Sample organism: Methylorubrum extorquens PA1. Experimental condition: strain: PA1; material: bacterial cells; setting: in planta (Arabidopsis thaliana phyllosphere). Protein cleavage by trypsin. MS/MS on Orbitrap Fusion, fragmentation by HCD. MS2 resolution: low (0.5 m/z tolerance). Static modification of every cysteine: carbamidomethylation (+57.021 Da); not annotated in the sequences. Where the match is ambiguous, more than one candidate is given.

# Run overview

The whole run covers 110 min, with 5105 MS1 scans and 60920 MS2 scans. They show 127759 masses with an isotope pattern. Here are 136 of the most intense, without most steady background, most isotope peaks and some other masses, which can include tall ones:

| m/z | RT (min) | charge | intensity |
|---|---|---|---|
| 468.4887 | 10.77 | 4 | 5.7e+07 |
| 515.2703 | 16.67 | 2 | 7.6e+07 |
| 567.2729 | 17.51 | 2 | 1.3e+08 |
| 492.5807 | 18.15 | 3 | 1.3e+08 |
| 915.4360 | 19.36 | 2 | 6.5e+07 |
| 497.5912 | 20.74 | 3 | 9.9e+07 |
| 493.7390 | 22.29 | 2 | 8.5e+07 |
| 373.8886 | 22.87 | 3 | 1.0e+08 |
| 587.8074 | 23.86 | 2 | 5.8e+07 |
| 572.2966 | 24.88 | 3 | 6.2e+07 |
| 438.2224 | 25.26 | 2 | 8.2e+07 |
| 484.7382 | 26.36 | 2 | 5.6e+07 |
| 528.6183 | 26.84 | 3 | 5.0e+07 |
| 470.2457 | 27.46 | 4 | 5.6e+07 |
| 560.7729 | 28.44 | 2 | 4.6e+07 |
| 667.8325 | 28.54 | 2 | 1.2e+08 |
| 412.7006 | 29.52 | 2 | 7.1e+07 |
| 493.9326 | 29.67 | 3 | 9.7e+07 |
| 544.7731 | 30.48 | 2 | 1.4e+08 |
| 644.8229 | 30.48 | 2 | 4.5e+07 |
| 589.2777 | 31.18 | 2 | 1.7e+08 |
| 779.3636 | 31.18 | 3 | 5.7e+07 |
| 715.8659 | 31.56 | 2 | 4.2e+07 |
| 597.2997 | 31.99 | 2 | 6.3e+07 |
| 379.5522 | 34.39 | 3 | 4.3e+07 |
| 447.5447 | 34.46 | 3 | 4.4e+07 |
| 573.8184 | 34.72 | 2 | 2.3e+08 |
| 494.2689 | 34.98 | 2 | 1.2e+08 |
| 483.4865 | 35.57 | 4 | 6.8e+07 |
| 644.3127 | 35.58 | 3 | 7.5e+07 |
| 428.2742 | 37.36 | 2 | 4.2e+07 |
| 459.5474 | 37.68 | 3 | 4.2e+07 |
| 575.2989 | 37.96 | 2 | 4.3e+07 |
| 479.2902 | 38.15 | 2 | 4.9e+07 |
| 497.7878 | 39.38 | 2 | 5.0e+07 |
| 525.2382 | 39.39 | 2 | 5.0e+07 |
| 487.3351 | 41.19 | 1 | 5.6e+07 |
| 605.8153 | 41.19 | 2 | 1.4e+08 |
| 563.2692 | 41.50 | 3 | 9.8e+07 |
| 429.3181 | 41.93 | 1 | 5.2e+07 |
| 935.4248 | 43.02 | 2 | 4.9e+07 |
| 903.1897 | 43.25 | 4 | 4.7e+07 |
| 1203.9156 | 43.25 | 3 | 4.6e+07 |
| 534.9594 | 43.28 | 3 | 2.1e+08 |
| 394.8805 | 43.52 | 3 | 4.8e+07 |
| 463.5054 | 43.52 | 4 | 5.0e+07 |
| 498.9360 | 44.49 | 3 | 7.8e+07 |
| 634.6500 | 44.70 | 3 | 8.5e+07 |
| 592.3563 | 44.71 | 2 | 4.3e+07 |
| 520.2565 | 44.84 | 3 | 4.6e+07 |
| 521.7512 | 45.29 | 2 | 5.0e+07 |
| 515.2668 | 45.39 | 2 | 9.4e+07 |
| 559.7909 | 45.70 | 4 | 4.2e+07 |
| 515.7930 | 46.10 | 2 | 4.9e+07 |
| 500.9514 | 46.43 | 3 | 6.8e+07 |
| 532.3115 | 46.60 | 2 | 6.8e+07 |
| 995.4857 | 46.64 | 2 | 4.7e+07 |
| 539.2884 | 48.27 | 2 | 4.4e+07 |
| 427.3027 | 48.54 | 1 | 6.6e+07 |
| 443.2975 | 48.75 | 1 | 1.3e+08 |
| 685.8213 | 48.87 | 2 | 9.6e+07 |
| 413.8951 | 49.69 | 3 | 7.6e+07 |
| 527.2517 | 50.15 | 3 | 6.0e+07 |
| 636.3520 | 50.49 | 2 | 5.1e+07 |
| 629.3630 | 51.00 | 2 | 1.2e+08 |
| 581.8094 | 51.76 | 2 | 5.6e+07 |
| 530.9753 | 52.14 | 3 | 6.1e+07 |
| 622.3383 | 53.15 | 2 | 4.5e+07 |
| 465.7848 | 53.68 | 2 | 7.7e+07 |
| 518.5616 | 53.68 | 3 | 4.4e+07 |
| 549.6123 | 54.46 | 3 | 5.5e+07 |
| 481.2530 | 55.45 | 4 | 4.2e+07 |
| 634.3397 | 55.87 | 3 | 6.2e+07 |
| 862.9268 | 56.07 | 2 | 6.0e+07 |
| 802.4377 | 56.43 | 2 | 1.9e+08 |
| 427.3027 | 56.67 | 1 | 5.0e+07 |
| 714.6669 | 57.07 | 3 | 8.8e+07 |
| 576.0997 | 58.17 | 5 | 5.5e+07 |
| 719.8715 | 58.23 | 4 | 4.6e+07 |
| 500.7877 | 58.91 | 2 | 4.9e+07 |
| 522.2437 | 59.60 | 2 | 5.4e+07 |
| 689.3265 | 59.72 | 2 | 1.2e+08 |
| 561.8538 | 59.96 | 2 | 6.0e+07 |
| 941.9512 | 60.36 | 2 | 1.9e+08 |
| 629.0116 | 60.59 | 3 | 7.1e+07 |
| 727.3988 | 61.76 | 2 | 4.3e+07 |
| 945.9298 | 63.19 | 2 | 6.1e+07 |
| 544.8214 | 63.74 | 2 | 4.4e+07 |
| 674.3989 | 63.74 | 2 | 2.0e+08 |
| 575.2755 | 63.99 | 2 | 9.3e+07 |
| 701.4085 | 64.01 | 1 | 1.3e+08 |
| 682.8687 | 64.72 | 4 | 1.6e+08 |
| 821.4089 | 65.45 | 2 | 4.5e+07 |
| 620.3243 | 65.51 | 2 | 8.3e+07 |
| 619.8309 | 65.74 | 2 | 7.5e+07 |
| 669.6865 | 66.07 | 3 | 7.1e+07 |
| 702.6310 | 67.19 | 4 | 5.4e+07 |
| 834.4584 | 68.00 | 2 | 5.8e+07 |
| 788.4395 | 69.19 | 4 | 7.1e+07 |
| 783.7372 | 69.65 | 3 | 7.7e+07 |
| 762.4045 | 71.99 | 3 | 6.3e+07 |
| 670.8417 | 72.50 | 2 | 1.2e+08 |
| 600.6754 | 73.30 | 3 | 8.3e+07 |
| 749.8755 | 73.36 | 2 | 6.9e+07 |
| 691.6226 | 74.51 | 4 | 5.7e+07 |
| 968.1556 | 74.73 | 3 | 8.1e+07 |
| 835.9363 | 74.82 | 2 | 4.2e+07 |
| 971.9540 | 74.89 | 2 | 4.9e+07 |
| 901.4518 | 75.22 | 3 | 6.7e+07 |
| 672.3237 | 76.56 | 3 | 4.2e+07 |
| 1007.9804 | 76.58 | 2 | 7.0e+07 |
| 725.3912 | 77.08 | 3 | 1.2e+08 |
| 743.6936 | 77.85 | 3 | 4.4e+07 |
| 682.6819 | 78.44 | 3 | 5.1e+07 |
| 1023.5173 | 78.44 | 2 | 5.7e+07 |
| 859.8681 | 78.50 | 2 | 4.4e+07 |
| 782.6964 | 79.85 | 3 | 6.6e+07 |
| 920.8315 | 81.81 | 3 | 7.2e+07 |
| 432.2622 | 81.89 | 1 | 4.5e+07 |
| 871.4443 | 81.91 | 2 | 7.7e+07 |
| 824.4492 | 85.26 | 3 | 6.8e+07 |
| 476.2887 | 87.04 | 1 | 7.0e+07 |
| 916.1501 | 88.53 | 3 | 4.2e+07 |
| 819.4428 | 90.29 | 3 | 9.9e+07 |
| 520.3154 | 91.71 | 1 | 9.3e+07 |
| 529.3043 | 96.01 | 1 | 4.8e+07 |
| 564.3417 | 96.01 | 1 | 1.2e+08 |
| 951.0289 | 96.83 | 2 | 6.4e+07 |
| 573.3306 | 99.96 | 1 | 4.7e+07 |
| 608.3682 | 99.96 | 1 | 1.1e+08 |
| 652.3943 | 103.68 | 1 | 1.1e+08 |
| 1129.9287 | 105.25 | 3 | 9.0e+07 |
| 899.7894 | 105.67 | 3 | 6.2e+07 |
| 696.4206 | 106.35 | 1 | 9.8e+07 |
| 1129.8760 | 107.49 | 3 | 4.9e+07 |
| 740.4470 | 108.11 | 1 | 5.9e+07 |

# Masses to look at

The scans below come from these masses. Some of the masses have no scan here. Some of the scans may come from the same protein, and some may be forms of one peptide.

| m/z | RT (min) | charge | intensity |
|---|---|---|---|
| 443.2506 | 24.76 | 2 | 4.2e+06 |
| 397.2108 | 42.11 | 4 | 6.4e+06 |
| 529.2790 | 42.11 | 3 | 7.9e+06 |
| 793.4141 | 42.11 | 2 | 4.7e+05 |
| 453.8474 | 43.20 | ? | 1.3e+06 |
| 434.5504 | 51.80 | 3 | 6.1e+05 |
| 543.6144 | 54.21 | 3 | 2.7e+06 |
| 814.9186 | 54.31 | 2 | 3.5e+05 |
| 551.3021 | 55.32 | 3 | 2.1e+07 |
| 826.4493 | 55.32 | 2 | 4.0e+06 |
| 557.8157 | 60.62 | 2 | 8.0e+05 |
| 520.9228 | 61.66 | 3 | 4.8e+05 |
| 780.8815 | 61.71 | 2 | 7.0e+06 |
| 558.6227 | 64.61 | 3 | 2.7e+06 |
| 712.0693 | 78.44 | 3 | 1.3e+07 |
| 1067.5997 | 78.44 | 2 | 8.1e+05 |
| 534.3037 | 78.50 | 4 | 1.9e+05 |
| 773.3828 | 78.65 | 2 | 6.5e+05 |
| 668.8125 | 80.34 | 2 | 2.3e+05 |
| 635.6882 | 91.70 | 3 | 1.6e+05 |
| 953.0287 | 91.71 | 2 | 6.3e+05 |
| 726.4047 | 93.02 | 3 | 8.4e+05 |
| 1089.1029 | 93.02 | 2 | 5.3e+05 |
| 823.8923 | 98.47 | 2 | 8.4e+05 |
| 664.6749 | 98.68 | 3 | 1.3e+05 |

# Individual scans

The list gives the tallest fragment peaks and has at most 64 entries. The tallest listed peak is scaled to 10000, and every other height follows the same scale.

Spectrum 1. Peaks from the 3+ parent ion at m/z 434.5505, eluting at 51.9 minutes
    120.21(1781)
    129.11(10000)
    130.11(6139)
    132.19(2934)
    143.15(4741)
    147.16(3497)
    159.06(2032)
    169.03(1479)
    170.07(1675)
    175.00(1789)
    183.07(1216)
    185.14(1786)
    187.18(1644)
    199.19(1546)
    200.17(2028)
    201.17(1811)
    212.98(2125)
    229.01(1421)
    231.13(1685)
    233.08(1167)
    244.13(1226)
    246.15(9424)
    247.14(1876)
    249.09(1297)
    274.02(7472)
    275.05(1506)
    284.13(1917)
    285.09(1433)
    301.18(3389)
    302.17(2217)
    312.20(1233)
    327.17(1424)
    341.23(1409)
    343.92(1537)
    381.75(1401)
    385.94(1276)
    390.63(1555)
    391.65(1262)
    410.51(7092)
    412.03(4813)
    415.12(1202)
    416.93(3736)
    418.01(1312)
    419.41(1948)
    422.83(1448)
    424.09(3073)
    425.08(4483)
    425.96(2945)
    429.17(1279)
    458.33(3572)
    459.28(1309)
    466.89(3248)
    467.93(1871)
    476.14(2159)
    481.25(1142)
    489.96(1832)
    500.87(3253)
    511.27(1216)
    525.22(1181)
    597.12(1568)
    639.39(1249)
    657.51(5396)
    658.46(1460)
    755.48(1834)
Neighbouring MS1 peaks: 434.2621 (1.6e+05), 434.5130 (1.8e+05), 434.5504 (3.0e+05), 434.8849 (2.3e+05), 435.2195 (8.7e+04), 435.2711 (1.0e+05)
Best candidate: DWDDLAKPDVK, 0.98
From: Sulfate ABC transporter substrate-binding protein (KEC54_03190, A0AAX3WGA7, Methylorubrum extorquens)
Annotated peaks: 129.11 y1-H2O; 147.16 y1; 159.06 imm. W; 246.15 y2; 274.02 a2; 284.13 b2-H2O; 385.94 y7 2+; 422.83 b7 2+; 458.33 y4; 459.28 y4 iso1; 500.87 y9 2+; 657.51 y6; 658.46 y6 iso1

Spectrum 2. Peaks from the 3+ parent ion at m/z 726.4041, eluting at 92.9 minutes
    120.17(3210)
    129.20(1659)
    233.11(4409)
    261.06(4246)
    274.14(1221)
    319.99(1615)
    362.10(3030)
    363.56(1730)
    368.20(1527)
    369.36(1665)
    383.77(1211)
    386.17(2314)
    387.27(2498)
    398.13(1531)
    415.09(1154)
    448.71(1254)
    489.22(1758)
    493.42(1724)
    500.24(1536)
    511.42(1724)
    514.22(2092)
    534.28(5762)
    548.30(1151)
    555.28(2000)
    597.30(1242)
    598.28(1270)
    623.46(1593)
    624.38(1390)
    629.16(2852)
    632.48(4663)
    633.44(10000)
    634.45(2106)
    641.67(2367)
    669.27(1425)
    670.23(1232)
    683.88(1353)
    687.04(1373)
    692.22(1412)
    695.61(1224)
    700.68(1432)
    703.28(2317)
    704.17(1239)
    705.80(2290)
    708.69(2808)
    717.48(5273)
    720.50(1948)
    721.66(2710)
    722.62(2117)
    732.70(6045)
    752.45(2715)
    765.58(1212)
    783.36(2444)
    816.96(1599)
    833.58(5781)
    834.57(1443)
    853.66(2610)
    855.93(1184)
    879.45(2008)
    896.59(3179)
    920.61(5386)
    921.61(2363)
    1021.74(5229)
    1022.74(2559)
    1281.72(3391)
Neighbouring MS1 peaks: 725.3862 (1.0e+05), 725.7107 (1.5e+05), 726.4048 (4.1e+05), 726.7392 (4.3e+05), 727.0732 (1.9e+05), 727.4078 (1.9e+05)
Best candidate: (carb)-TKLPNEGLPYTSTVVFLVR, 0.50 or anything else, 0.50
From: Sulfate ABC transporter substrate-binding protein (KEC54_03190, A0AAX3WGA7, Methylorubrum extorquens), if the peptide is right
Annotated peaks: 120.17 imm. F; 274.14 y2; 368.20 b3-H2O; 369.36 y3-H2O or b3-NH3; 386.17 b3; 387.27 y3; 448.71 b8 2+; 511.42 y9 2+; 534.28 y4; 597.30 b5; 633.44 y5; 634.45 y5 iso1; 641.67 y11 2+; 720.50 precursor-H2O 3+; 732.70 y6; 783.36 b7; 833.58 y7; 834.57 y7 iso1; 879.45 b8-NH3; 896.59 b8 or y16 2+; 920.61 y8; 921.61 y8 iso1; 1021.74 y9; 1022.74 y9 iso1; 1281.72 y11

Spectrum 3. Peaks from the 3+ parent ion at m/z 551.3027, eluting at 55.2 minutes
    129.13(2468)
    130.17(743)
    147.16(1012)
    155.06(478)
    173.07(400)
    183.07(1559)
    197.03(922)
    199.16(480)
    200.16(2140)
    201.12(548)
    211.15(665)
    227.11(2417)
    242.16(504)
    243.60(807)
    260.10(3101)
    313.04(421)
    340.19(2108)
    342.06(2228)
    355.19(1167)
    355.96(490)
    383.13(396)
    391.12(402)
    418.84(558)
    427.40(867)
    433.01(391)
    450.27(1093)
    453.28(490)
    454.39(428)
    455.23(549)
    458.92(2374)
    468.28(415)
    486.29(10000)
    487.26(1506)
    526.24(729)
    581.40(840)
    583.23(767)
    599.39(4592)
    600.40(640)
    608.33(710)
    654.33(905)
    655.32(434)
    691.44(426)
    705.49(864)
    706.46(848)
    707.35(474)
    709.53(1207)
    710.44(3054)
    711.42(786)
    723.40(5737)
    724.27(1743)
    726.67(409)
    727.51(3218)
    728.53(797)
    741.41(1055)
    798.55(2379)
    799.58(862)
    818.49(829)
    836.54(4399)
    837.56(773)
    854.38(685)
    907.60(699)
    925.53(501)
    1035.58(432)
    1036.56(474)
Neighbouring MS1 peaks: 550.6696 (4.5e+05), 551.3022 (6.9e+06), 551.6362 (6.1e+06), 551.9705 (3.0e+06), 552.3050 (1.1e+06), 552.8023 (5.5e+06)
Best candidate: EAAKPEDLAQLPEIK, 0.99
From: Sulfate ABC transporter substrate-binding protein (KEC54_03190, A0AAX3WGA7, Methylorubrum extorquens)
Annotated peaks: 129.13 y1-H2O; 147.16 y1; 173.07 a2; 183.07 b2-H2O; 243.60 y4 2+; 260.10 y2; 418.84 b8-H2O 2+; 468.28 y4-H2O; 486.29 y4; 487.26 y4 iso1; 581.40 y5-H2O; 599.39 y5; 600.40 y5 iso1; 608.33 b6-H2O; 709.53 y6-H2O; 710.44 y6-NH3; 711.42 y6-NH3 iso1; 723.40 b7-H2O; 724.27 b7-H2O iso1; 726.67 y13 2+; 727.51 y6; 728.53 y6 iso1; 741.41 b7; 798.55 y7; 799.58 y7 iso1; 854.38 b8; 925.53 b9; 1035.58 b10-H2O; 1036.56 b10-NH3

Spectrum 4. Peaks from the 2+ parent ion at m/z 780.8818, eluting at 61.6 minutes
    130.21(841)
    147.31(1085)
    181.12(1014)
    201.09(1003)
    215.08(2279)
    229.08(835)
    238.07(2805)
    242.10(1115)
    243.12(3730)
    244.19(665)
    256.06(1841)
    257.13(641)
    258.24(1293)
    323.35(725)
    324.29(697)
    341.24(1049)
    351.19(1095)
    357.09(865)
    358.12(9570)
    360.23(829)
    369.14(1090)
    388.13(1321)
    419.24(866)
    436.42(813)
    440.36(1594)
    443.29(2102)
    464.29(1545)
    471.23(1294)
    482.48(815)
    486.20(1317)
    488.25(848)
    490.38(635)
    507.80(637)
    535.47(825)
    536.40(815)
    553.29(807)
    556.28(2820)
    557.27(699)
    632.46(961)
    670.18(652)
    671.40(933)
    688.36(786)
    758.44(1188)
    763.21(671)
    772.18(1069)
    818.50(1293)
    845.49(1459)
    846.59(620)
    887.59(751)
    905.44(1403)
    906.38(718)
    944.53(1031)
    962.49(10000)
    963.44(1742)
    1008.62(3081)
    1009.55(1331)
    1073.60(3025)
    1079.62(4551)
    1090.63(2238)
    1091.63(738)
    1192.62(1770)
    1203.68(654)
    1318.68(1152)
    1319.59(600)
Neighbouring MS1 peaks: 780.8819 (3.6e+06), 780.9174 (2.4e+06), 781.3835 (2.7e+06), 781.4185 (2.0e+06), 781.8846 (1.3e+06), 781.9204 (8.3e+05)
Best candidate: IEDLQGSWDEIQK, 0.99
From: Sulfate ABC transporter substrate-binding protein (KEC54_03190, A0AAX3WGA7, Methylorubrum extorquens)
Annotated peaks: 215.08 a2; 243.12 b2; 358.12 b3; 388.13 y3; 443.29 a4; 471.23 b4; 632.46 y5; 772.18 precursor-H2O 2+; 818.50 y6; 905.44 y7; 906.38 y7 iso1; 962.49 y8; 963.44 y8 iso1; 1090.63 y9; 1091.63 y9 iso1; 1203.68 y10; 1318.68 y11; 1319.59 y11 iso1

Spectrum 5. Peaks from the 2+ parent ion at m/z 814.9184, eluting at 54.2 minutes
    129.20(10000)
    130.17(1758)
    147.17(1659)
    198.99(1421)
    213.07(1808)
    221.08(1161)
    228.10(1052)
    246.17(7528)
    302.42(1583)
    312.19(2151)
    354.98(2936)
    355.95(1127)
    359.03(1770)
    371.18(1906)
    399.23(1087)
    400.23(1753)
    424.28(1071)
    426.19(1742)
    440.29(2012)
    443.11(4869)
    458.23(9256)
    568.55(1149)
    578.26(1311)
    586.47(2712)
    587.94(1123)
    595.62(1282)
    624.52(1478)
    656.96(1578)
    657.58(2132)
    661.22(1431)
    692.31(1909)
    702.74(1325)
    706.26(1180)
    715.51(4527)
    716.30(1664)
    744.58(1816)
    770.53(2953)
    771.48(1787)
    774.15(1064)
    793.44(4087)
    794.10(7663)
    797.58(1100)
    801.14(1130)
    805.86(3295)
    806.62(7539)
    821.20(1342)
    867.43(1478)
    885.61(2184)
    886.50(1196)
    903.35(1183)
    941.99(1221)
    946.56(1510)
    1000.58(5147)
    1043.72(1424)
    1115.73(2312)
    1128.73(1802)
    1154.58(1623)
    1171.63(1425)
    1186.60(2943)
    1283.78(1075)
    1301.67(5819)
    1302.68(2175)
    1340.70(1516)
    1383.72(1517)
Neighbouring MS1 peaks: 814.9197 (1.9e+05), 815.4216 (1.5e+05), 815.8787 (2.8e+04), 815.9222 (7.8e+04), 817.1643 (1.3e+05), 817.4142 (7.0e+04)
Compared with scan 1, this peptide measures about 327.19 Da heavier. Shared peaks include that scan's y1, y2, y4 and y6.
Best candidate: (carb)-GVKDWDDLAKPDVK, 0.85 or anything else, 0.15
From: Sulfate ABC transporter substrate-binding protein (KEC54_03190, A0AAX3WGA7, Methylorubrum extorquens)
Annotated peaks: 129.20 y1-H2O; 147.17 y1; 246.17 y2; 426.19 b4-NH3; 440.29 y4-H2O; 443.11 b4 or y8 2+; 458.23 y4; 586.47 y5; 657.58 y6; 715.51 y12 2+; 744.58 b6; 770.53 y7; 771.48 y7 iso1; 805.86 precursor-H2O 2+; 885.61 y8; 886.50 y8 iso1; 1000.58 y9; 1043.72 b9; 1154.58 b10-NH3; 1171.63 b10; 1186.60 y10; 1301.67 y11; 1302.68 y11 iso1; 1383.72 b12

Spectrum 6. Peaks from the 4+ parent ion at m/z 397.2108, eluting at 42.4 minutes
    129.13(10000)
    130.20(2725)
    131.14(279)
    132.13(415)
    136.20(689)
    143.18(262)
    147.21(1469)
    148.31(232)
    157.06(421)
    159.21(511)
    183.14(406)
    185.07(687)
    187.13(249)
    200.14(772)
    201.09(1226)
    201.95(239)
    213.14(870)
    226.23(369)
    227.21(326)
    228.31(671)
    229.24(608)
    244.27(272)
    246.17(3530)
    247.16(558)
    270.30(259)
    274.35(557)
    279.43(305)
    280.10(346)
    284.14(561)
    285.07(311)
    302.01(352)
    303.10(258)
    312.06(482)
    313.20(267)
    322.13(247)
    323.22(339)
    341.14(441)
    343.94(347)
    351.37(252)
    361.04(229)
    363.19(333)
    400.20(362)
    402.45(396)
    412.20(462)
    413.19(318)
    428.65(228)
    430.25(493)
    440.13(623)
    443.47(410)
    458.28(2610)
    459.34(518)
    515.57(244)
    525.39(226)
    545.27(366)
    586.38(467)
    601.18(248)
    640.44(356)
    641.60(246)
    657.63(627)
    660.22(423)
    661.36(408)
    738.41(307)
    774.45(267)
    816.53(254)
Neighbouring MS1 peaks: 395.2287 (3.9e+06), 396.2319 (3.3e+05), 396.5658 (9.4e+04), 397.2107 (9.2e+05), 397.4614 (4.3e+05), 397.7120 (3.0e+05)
Relative to scan 5, this peptide measures about 43.01 Da lighter. Shared peaks include scan 5's y1, y2 and y4.
Best candidate: GVKDWDDLAKPDVK, 0.99
From: Sulfate ABC transporter substrate-binding protein (KEC54_03190, A0AAX3WGA7, Methylorubrum extorquens)
Annotated peaks: 129.13 a2 or y1-H2O; 147.21 y1; 157.06 b2; 159.21 imm. W; 201.09 b4 2+; 246.17 y2; 458.28 y4; 459.34 y4 iso1; 640.44 y6-NH3

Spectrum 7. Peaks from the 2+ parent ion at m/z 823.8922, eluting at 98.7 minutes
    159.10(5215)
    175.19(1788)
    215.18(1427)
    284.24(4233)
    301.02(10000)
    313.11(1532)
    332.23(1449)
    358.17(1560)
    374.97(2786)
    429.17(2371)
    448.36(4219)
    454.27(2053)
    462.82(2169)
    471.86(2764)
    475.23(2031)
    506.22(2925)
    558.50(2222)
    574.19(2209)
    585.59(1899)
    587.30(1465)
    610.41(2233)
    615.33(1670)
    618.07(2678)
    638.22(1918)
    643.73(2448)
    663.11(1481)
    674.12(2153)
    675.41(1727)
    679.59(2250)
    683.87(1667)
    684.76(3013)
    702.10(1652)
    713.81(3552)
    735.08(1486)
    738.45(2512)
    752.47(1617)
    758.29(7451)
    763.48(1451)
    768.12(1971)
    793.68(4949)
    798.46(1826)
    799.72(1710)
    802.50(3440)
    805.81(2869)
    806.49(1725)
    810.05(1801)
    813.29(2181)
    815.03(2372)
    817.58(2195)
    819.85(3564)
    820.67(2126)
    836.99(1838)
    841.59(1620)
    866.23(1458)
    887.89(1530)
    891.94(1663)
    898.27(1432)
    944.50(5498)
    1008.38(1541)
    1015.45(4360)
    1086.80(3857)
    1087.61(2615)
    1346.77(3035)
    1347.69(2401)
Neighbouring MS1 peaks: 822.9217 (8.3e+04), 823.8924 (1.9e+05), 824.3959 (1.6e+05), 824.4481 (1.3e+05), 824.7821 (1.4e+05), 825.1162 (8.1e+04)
Best candidate: WNFLAAWGYAYER, 0.99
From: Sulfate ABC transporter substrate-binding protein (KEC54_03190, A0AAX3WGA7, Methylorubrum extorquens)
Annotated peaks: 175.19 y1; 284.24 b2-NH3; 301.02 b2; 448.36 b3; 615.33 b5-NH3; 674.12 y11 2+; 758.29 y6; 815.03 precursor-H2O 2+; 944.50 y7; 1015.45 y8; 1086.80 y9; 1087.61 y9 iso1; 1346.77 y11; 1347.69 y11 iso1

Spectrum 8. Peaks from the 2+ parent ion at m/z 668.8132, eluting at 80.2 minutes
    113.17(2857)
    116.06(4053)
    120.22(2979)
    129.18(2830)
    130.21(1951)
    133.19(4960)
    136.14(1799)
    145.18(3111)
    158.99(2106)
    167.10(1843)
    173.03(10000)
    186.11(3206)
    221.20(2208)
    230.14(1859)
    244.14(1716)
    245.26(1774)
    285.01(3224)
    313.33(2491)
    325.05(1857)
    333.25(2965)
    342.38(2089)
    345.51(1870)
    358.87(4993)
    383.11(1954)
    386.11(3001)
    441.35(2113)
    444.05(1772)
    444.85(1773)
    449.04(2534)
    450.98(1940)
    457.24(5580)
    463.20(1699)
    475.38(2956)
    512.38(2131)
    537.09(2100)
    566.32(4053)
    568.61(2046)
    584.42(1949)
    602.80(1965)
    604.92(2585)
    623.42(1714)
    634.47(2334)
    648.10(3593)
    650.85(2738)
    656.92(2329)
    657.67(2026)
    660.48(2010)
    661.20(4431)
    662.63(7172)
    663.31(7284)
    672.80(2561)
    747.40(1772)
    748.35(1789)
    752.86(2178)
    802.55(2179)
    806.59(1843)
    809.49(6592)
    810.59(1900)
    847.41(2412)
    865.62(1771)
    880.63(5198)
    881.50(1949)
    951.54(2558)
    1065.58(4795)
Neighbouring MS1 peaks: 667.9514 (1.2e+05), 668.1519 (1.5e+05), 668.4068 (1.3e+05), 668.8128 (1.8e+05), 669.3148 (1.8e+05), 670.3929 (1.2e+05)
Best candidate: (carb)-EVNAAFAEEWK, 0.90
From: Sulfate ABC transporter substrate-binding protein (KEC54_03190, A0AAX3WGA7, Methylorubrum extorquens)
Annotated peaks: 120.22 imm. F; 129.18 y1-H2O; 145.18 a1; 158.99 imm. W; 173.03 b1; 244.14 a2; 333.25 y2; 386.11 b3; 457.24 b4; 662.63 y5; 809.49 y6; 810.59 y6 iso1; 880.63 y7; 881.50 y7 iso1; 951.54 y8; 1065.58 y9

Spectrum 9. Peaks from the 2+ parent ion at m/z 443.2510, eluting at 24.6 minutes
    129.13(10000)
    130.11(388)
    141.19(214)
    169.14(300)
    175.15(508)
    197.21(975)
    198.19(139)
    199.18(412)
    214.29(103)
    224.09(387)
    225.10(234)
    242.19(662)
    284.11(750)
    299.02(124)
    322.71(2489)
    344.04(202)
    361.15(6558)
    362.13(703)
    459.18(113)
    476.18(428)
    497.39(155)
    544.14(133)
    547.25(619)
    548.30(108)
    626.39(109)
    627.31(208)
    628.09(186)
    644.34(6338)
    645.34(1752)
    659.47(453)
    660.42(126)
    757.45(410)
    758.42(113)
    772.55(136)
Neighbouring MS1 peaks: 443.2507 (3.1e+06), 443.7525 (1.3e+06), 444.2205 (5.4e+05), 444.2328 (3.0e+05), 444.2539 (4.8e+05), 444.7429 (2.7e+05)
Best candidate: KIPADWR, 0.99
From: Sulfate ABC transporter substrate-binding protein (KEC54_03190, A0AAX3WGA7, Methylorubrum extorquens)
Annotated peaks: 175.15 y1; 224.09 b2-H2O; 242.19 b2; 322.71 y5 2+; 361.15 y2; 362.13 y2 iso1; 476.18 y3; 547.25 y4; 548.30 y4 iso1; 627.31 y5-NH3; 644.34 y5; 645.34 y5 iso1; 757.45 y6; 758.42 y6 iso1

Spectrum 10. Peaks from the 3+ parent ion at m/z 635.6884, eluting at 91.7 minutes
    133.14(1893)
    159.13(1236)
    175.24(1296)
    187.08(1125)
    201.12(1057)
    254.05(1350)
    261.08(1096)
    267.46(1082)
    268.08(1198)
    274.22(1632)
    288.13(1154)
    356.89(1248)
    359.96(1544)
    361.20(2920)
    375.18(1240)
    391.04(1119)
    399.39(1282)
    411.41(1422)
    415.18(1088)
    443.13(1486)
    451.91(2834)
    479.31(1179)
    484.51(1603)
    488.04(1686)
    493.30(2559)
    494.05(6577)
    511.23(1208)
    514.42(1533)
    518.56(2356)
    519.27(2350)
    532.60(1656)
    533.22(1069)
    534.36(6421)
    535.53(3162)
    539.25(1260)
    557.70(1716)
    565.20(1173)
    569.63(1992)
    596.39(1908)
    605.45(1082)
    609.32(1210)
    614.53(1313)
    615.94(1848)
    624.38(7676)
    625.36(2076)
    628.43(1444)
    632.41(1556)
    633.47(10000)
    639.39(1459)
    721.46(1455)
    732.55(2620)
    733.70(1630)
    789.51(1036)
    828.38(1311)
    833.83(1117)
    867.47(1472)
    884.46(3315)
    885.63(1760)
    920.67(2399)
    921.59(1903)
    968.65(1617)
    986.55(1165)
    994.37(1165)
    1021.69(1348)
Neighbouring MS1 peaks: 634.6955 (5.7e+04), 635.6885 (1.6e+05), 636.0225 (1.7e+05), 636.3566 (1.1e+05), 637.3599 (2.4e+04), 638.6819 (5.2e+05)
Best candidate: LPNEGLPYTSTVVFLVR, 0.99
From: Sulfate ABC transporter substrate-binding protein (KEC54_03190, A0AAX3WGA7, Methylorubrum extorquens)
Annotated peaks: 175.24 y1; 274.22 y2; 493.30 b5-H2O or b9 2+; 511.23 b5 or y9 2+; 534.36 y4; 596.39 a6; 624.38 b6; 625.36 b6 iso1; 633.47 y5; 721.46 b7; 732.55 y6; 733.70 y6 iso1; 884.46 b8; 885.63 b8 iso1; 920.67 y8; 1021.69 y9

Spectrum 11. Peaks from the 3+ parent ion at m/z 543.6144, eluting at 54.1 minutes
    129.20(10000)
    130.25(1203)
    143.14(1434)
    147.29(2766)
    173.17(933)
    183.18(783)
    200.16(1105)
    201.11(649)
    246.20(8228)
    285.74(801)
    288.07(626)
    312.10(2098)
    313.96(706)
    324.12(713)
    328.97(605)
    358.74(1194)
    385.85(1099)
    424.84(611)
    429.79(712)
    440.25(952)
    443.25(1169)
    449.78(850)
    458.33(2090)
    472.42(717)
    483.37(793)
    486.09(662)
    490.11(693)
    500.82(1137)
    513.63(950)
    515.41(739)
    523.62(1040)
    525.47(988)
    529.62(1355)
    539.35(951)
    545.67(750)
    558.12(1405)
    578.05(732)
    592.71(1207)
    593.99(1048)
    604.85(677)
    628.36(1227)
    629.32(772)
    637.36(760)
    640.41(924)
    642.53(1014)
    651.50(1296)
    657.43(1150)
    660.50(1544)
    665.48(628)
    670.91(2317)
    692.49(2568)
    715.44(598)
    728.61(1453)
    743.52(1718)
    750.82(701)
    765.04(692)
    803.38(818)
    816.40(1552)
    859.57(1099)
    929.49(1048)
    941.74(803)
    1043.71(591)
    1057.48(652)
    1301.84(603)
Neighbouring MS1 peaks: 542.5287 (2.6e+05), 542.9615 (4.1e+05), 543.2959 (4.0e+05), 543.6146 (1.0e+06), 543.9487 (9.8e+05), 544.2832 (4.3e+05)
Same neutral mass as scan 5, at another charge and at about the same time. Recurring here: scan 5's b9, y1, y2, y4, y6, y11 and y12 2+.
Best candidate: (carb)-GVKDWDDLAKPDVK, 0.85 or anything else, 0.15
From: Sulfate ABC transporter substrate-binding protein (KEC54_03190, A0AAX3WGA7, Methylorubrum extorquens)
Annotated peaks: 129.20 y1-H2O; 147.29 y1; 200.16 b2; 246.20 y2; 385.85 y7 2+; 440.25 y4-H2O; 443.25 b4; 458.33 y4; 500.82 y9 2+; 593.99 y10 2+; 640.41 y6-NH3; 642.53 y11-H2O 2+; 651.50 y11 2+; 657.43 y6; 692.49 b12 2+; 715.44 y12 2+; 765.04 y13 2+; 1043.71 b9; 1301.84 y11

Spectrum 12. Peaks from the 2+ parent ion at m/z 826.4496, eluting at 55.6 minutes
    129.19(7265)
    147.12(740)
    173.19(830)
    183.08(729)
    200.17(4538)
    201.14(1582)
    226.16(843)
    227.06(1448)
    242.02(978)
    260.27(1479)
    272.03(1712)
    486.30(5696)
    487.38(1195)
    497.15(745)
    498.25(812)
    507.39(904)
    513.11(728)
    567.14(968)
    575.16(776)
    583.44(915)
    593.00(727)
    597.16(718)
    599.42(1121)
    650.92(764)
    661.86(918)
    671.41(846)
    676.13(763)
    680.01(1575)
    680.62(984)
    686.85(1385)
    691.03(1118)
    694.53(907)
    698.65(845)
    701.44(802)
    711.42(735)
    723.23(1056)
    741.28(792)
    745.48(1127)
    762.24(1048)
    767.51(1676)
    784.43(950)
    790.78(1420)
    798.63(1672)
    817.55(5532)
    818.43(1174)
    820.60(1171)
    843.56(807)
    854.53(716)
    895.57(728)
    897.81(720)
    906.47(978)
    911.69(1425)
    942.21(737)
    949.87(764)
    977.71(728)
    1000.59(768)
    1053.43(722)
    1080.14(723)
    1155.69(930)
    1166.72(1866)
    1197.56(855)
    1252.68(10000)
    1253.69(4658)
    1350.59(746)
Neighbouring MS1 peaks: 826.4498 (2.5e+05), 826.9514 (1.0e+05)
Same neutral mass as scan 3, at another charge and at about the same time. The peaks in common include that scan's b7, b8, y1, y2, y4, y5 and y7.
Best candidate: EAAKPEDLAQLPEIK, 0.99
From: Sulfate ABC transporter substrate-binding protein (KEC54_03190, A0AAX3WGA7, Methylorubrum extorquens)
Annotated peaks: 129.19 y1-H2O; 147.12 y1; 173.19 a2; 183.08 b2-H2O; 201.14 b2; 260.27 y2; 486.30 y4; 487.38 y4 iso1; 599.42 y5; 691.03 y12 2+; 741.28 b7; 762.24 y14 2+; 798.63 y7; 817.55 precursor-H2O 2+; 854.53 b8; 911.69 y8; 1053.43 b10; 1155.69 y10; 1166.72 b11; 1252.68 y11; 1253.69 y11 iso1

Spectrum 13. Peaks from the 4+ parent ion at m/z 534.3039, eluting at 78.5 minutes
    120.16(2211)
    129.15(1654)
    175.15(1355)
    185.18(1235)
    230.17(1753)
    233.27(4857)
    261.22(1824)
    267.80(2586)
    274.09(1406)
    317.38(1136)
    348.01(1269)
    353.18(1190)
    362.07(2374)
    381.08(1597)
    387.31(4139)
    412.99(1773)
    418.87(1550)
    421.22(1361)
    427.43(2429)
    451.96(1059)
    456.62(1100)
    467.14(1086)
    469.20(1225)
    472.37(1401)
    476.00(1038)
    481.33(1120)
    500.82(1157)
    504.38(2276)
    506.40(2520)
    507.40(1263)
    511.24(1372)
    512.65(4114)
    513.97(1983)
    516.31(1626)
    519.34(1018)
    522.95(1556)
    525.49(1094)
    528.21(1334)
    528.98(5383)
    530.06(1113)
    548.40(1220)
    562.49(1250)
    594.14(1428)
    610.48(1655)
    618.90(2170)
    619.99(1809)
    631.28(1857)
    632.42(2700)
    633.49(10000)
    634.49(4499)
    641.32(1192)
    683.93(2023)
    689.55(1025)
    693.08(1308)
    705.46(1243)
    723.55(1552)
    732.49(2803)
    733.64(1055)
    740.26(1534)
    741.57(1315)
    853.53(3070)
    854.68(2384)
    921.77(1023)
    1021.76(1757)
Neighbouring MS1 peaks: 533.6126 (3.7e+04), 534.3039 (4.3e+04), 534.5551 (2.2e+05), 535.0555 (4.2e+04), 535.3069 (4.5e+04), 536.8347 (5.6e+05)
Against scan 10, the neutral mass is about 229.14 Da heavier. The peaks in common include that scan's y1, y2, y5, y6 and y9. Shifted by that mass: that scan's b6 to 853.53 (b8 here).
Best candidate: TKLPNEGLPYTSTVVFLVR, 0.99
From: Sulfate ABC transporter substrate-binding protein (KEC54_03190, A0AAX3WGA7, Methylorubrum extorquens)
Annotated peaks: 120.16 imm. F; 175.15 y1; 230.17 b2; 267.80 y4 2+; 274.09 y2; 317.38 y5 2+; 387.31 y3; 427.43 b8 2+; 476.00 b9 2+; 633.49 y5; 634.49 y5 iso1; 641.32 y11 2+; 693.08 b13-H2O 2+; 732.49 y6; 733.64 y6 iso1; 853.53 b8; 1021.76 y9

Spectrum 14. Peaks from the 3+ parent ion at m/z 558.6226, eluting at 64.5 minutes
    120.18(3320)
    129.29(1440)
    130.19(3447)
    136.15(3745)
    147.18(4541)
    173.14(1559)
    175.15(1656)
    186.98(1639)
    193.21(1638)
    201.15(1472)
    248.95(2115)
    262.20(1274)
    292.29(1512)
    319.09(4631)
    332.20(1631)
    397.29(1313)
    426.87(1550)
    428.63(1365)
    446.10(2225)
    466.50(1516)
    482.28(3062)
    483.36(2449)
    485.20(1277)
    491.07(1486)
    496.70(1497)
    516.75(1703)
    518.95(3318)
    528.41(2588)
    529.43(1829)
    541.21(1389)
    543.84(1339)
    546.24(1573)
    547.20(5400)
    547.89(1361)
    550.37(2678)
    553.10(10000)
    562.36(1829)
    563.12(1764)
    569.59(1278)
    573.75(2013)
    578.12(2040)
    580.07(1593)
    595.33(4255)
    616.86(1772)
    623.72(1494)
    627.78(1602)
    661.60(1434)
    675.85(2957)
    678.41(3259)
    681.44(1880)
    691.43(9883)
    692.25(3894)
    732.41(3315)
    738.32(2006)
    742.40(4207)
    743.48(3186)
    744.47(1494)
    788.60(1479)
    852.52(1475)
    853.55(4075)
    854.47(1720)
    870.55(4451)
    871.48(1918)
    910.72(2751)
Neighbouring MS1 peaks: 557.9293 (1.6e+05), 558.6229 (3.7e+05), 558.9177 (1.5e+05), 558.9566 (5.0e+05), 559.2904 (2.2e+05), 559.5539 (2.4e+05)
Best candidate: KQAEAYLQFLYGDK, 0.99
From: Sulfate ABC transporter substrate-binding protein (KEC54_03190, A0AAX3WGA7, Methylorubrum extorquens)
Annotated peaks: 120.18 imm. F; 129.29 b2 2+; 130.19 y1-NH3; 136.15 imm. Y; 147.18 y1; 262.20 y2; 319.09 y3; 482.28 y4; 528.41 b5; 595.33 y5; 678.41 b11 2+; 691.43 b6; 692.25 b6 iso1; 742.40 y6; 870.55 y7; 871.48 y7 iso1

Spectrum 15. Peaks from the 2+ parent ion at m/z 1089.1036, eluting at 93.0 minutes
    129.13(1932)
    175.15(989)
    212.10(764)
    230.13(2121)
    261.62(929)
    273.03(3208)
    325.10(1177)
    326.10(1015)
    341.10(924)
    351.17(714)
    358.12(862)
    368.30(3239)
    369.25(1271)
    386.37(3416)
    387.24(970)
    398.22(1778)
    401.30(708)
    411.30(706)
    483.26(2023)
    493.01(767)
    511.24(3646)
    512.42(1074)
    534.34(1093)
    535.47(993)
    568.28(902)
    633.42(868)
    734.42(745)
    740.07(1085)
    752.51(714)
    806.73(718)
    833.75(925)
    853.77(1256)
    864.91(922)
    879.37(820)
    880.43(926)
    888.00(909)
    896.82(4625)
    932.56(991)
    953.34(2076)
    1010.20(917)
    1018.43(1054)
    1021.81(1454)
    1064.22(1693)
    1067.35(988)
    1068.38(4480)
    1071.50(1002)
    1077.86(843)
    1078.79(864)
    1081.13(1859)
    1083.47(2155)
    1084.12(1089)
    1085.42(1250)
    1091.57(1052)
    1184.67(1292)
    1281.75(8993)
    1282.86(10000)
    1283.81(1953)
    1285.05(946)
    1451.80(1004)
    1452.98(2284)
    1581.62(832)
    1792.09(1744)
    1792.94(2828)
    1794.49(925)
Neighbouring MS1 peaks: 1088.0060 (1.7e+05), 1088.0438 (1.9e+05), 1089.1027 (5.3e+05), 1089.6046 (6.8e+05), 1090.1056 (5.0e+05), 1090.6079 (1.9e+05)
Best candidate: (carb)-TKLPNEGLPYTSTVVFLVR, 0.40 or anything else, 0.60
From: Sulfate ABC transporter substrate-binding protein (KEC54_03190, A0AAX3WGA7, Methylorubrum extorquens), if the peptide is right
Annotated peaks: 175.15 y1; 273.03 b2; 358.12 a3; 368.30 b3-H2O; 386.37 b3; 483.26 b4; 511.24 y9 2+; 534.34 y4; 633.42 y5; 833.75 y7; 879.37 b8-NH3; 896.82 y16 2+ or b8; 953.34 y17 2+; 1021.81 y9; 1184.67 y10; 1281.75 y11; 1451.80 y13; 1792.09 y16

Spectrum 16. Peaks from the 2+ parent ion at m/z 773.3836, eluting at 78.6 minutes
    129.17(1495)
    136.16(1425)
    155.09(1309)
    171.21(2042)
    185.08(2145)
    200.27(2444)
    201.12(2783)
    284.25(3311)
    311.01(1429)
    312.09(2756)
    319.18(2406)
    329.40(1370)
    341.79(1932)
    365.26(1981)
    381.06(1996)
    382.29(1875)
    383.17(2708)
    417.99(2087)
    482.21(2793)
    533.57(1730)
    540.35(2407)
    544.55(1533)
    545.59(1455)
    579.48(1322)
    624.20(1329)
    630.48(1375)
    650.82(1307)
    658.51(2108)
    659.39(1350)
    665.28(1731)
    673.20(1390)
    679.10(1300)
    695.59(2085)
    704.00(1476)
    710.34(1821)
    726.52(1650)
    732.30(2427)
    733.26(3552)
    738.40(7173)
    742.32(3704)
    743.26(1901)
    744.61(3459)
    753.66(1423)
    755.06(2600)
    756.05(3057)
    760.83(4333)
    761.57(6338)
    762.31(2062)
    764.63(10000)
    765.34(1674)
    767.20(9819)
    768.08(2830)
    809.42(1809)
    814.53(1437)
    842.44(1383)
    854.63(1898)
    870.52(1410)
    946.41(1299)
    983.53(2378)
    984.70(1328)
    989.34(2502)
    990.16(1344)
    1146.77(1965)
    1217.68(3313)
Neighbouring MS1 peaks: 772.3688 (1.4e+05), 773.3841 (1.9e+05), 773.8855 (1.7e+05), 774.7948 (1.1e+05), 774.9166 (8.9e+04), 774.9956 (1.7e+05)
Against scan 14, the neutral mass is about 128.09 Da lighter. The peaks in common include scan 14's y3, y4, y6 and y7.
Best candidate: QAEAYLQFLYGDK, 0.99
From: Sulfate ABC transporter substrate-binding protein (KEC54_03190, A0AAX3WGA7, Methylorubrum extorquens)
Annotated peaks: 129.17 y1-H2O; 136.16 imm. Y; 200.27 b2; 312.09 b3-NH3; 319.18 y3; 383.17 b4-NH3; 482.21 y4; 742.32 y6; 743.26 y6 iso1; 764.63 precursor-H2O 2+; 870.52 y7; 983.53 y8; 984.70 y8 iso1; 1217.68 y10

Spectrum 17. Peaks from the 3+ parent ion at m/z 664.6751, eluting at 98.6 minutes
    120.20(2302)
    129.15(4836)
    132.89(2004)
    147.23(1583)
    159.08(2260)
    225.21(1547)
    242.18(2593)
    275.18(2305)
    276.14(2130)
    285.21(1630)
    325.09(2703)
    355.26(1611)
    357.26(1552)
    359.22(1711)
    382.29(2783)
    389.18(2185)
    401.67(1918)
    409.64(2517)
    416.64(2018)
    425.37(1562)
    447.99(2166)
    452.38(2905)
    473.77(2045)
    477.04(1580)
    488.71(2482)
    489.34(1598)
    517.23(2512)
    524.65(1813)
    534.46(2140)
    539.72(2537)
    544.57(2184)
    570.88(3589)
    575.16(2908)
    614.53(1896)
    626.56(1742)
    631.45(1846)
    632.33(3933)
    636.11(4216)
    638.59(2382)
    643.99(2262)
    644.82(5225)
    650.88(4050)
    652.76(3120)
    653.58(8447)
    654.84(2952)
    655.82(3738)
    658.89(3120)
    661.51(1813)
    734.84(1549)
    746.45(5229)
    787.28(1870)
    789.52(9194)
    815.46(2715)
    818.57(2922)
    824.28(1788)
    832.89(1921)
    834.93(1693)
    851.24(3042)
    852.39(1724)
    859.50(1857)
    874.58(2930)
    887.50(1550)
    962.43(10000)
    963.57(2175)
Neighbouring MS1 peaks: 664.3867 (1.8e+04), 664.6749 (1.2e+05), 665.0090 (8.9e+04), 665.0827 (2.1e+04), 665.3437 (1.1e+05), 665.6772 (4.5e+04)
Best candidate: no confident match

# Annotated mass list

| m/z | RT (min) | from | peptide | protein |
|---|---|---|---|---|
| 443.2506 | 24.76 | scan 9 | KIPADWR | Sulfate ABC transporter substrate-binding protein (A0AAX3WGA7) |
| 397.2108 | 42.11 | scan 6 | GVKDWDDLAKPDVK | Sulfate ABC transporter substrate-binding protein (A0AAX3WGA7) |
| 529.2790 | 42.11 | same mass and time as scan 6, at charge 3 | GVKDWDDLAKPDVK | Sulfate ABC transporter substrate-binding protein (A0AAX3WGA7) |
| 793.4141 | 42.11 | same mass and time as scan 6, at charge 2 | GVKDWDDLAKPDVK | Sulfate ABC transporter substrate-binding protein (A0AAX3WGA7) |
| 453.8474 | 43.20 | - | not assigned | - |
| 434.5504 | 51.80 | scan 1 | DWDDLAKPDVK | Sulfate ABC transporter substrate-binding protein (A0AAX3WGA7) |
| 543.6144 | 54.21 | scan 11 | (carb)-GVKDWDDLAKPDVK | Sulfate ABC transporter substrate-binding protein (A0AAX3WGA7) |
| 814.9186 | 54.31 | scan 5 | (carb)-GVKDWDDLAKPDVK | Sulfate ABC transporter substrate-binding protein (A0AAX3WGA7) |
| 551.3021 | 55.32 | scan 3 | EAAKPEDLAQLPEIK | Sulfate ABC transporter substrate-binding protein (A0AAX3WGA7) |
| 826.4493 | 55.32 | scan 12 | EAAKPEDLAQLPEIK | Sulfate ABC transporter substrate-binding protein (A0AAX3WGA7) |
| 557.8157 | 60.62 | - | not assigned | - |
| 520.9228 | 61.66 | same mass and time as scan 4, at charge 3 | IEDLQGSWDEIQK | Sulfate ABC transporter substrate-binding protein (A0AAX3WGA7) |
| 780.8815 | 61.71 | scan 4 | IEDLQGSWDEIQK | Sulfate ABC transporter substrate-binding protein (A0AAX3WGA7) |
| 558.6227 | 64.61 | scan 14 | KQAEAYLQFLYGDK | Sulfate ABC transporter substrate-binding protein (A0AAX3WGA7) |
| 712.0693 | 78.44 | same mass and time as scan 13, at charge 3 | TKLPNEGLPYTSTVVFLVR | Sulfate ABC transporter substrate-binding protein (A0AAX3WGA7) |
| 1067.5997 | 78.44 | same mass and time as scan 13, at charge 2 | TKLPNEGLPYTSTVVFLVR | Sulfate ABC transporter substrate-binding protein (A0AAX3WGA7) |
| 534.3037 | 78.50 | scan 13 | TKLPNEGLPYTSTVVFLVR | Sulfate ABC transporter substrate-binding protein (A0AAX3WGA7) |
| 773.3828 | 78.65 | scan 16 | QAEAYLQFLYGDK | Sulfate ABC transporter substrate-binding protein (A0AAX3WGA7) |
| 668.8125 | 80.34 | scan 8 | (carb)-EVNAAFAEEWK | Sulfate ABC transporter substrate-binding protein (A0AAX3WGA7) |
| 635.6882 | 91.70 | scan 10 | LPNEGLPYTSTVVFLVR | Sulfate ABC transporter substrate-binding protein (A0AAX3WGA7) |
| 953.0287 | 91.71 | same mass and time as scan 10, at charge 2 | LPNEGLPYTSTVVFLVR | Sulfate ABC transporter substrate-binding protein (A0AAX3WGA7) |
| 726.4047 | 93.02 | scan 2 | (carb)-TKLPNEGLPYTSTVVFLVR (uncertain) | Sulfate ABC transporter substrate-binding protein (A0AAX3WGA7), if the peptide is right |
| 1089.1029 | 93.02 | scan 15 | (carb)-TKLPNEGLPYTSTVVFLVR (only a guess) | Sulfate ABC transporter substrate-binding protein (A0AAX3WGA7), if the peptide is right |
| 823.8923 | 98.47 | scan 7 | WNFLAAWGYAYER | Sulfate ABC transporter substrate-binding protein (A0AAX3WGA7) |
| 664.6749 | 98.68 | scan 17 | not assigned | - |

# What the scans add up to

- Scans 1, 3, 4, 5, 6, 7, 8, 9, 10, 11, 12, 13, 14 and 16: 11 peptides of Sulfate ABC transporter substrate-binding protein (KEC54_03190, A0AAX3WGA7, Methylorubrum extorquens). These scans cover residues 60-70, 119-144, 150-163, 177-189, 279-292, 308-322 and 326-338 of its 355 residues. Scans 2 and 15 may belong here too.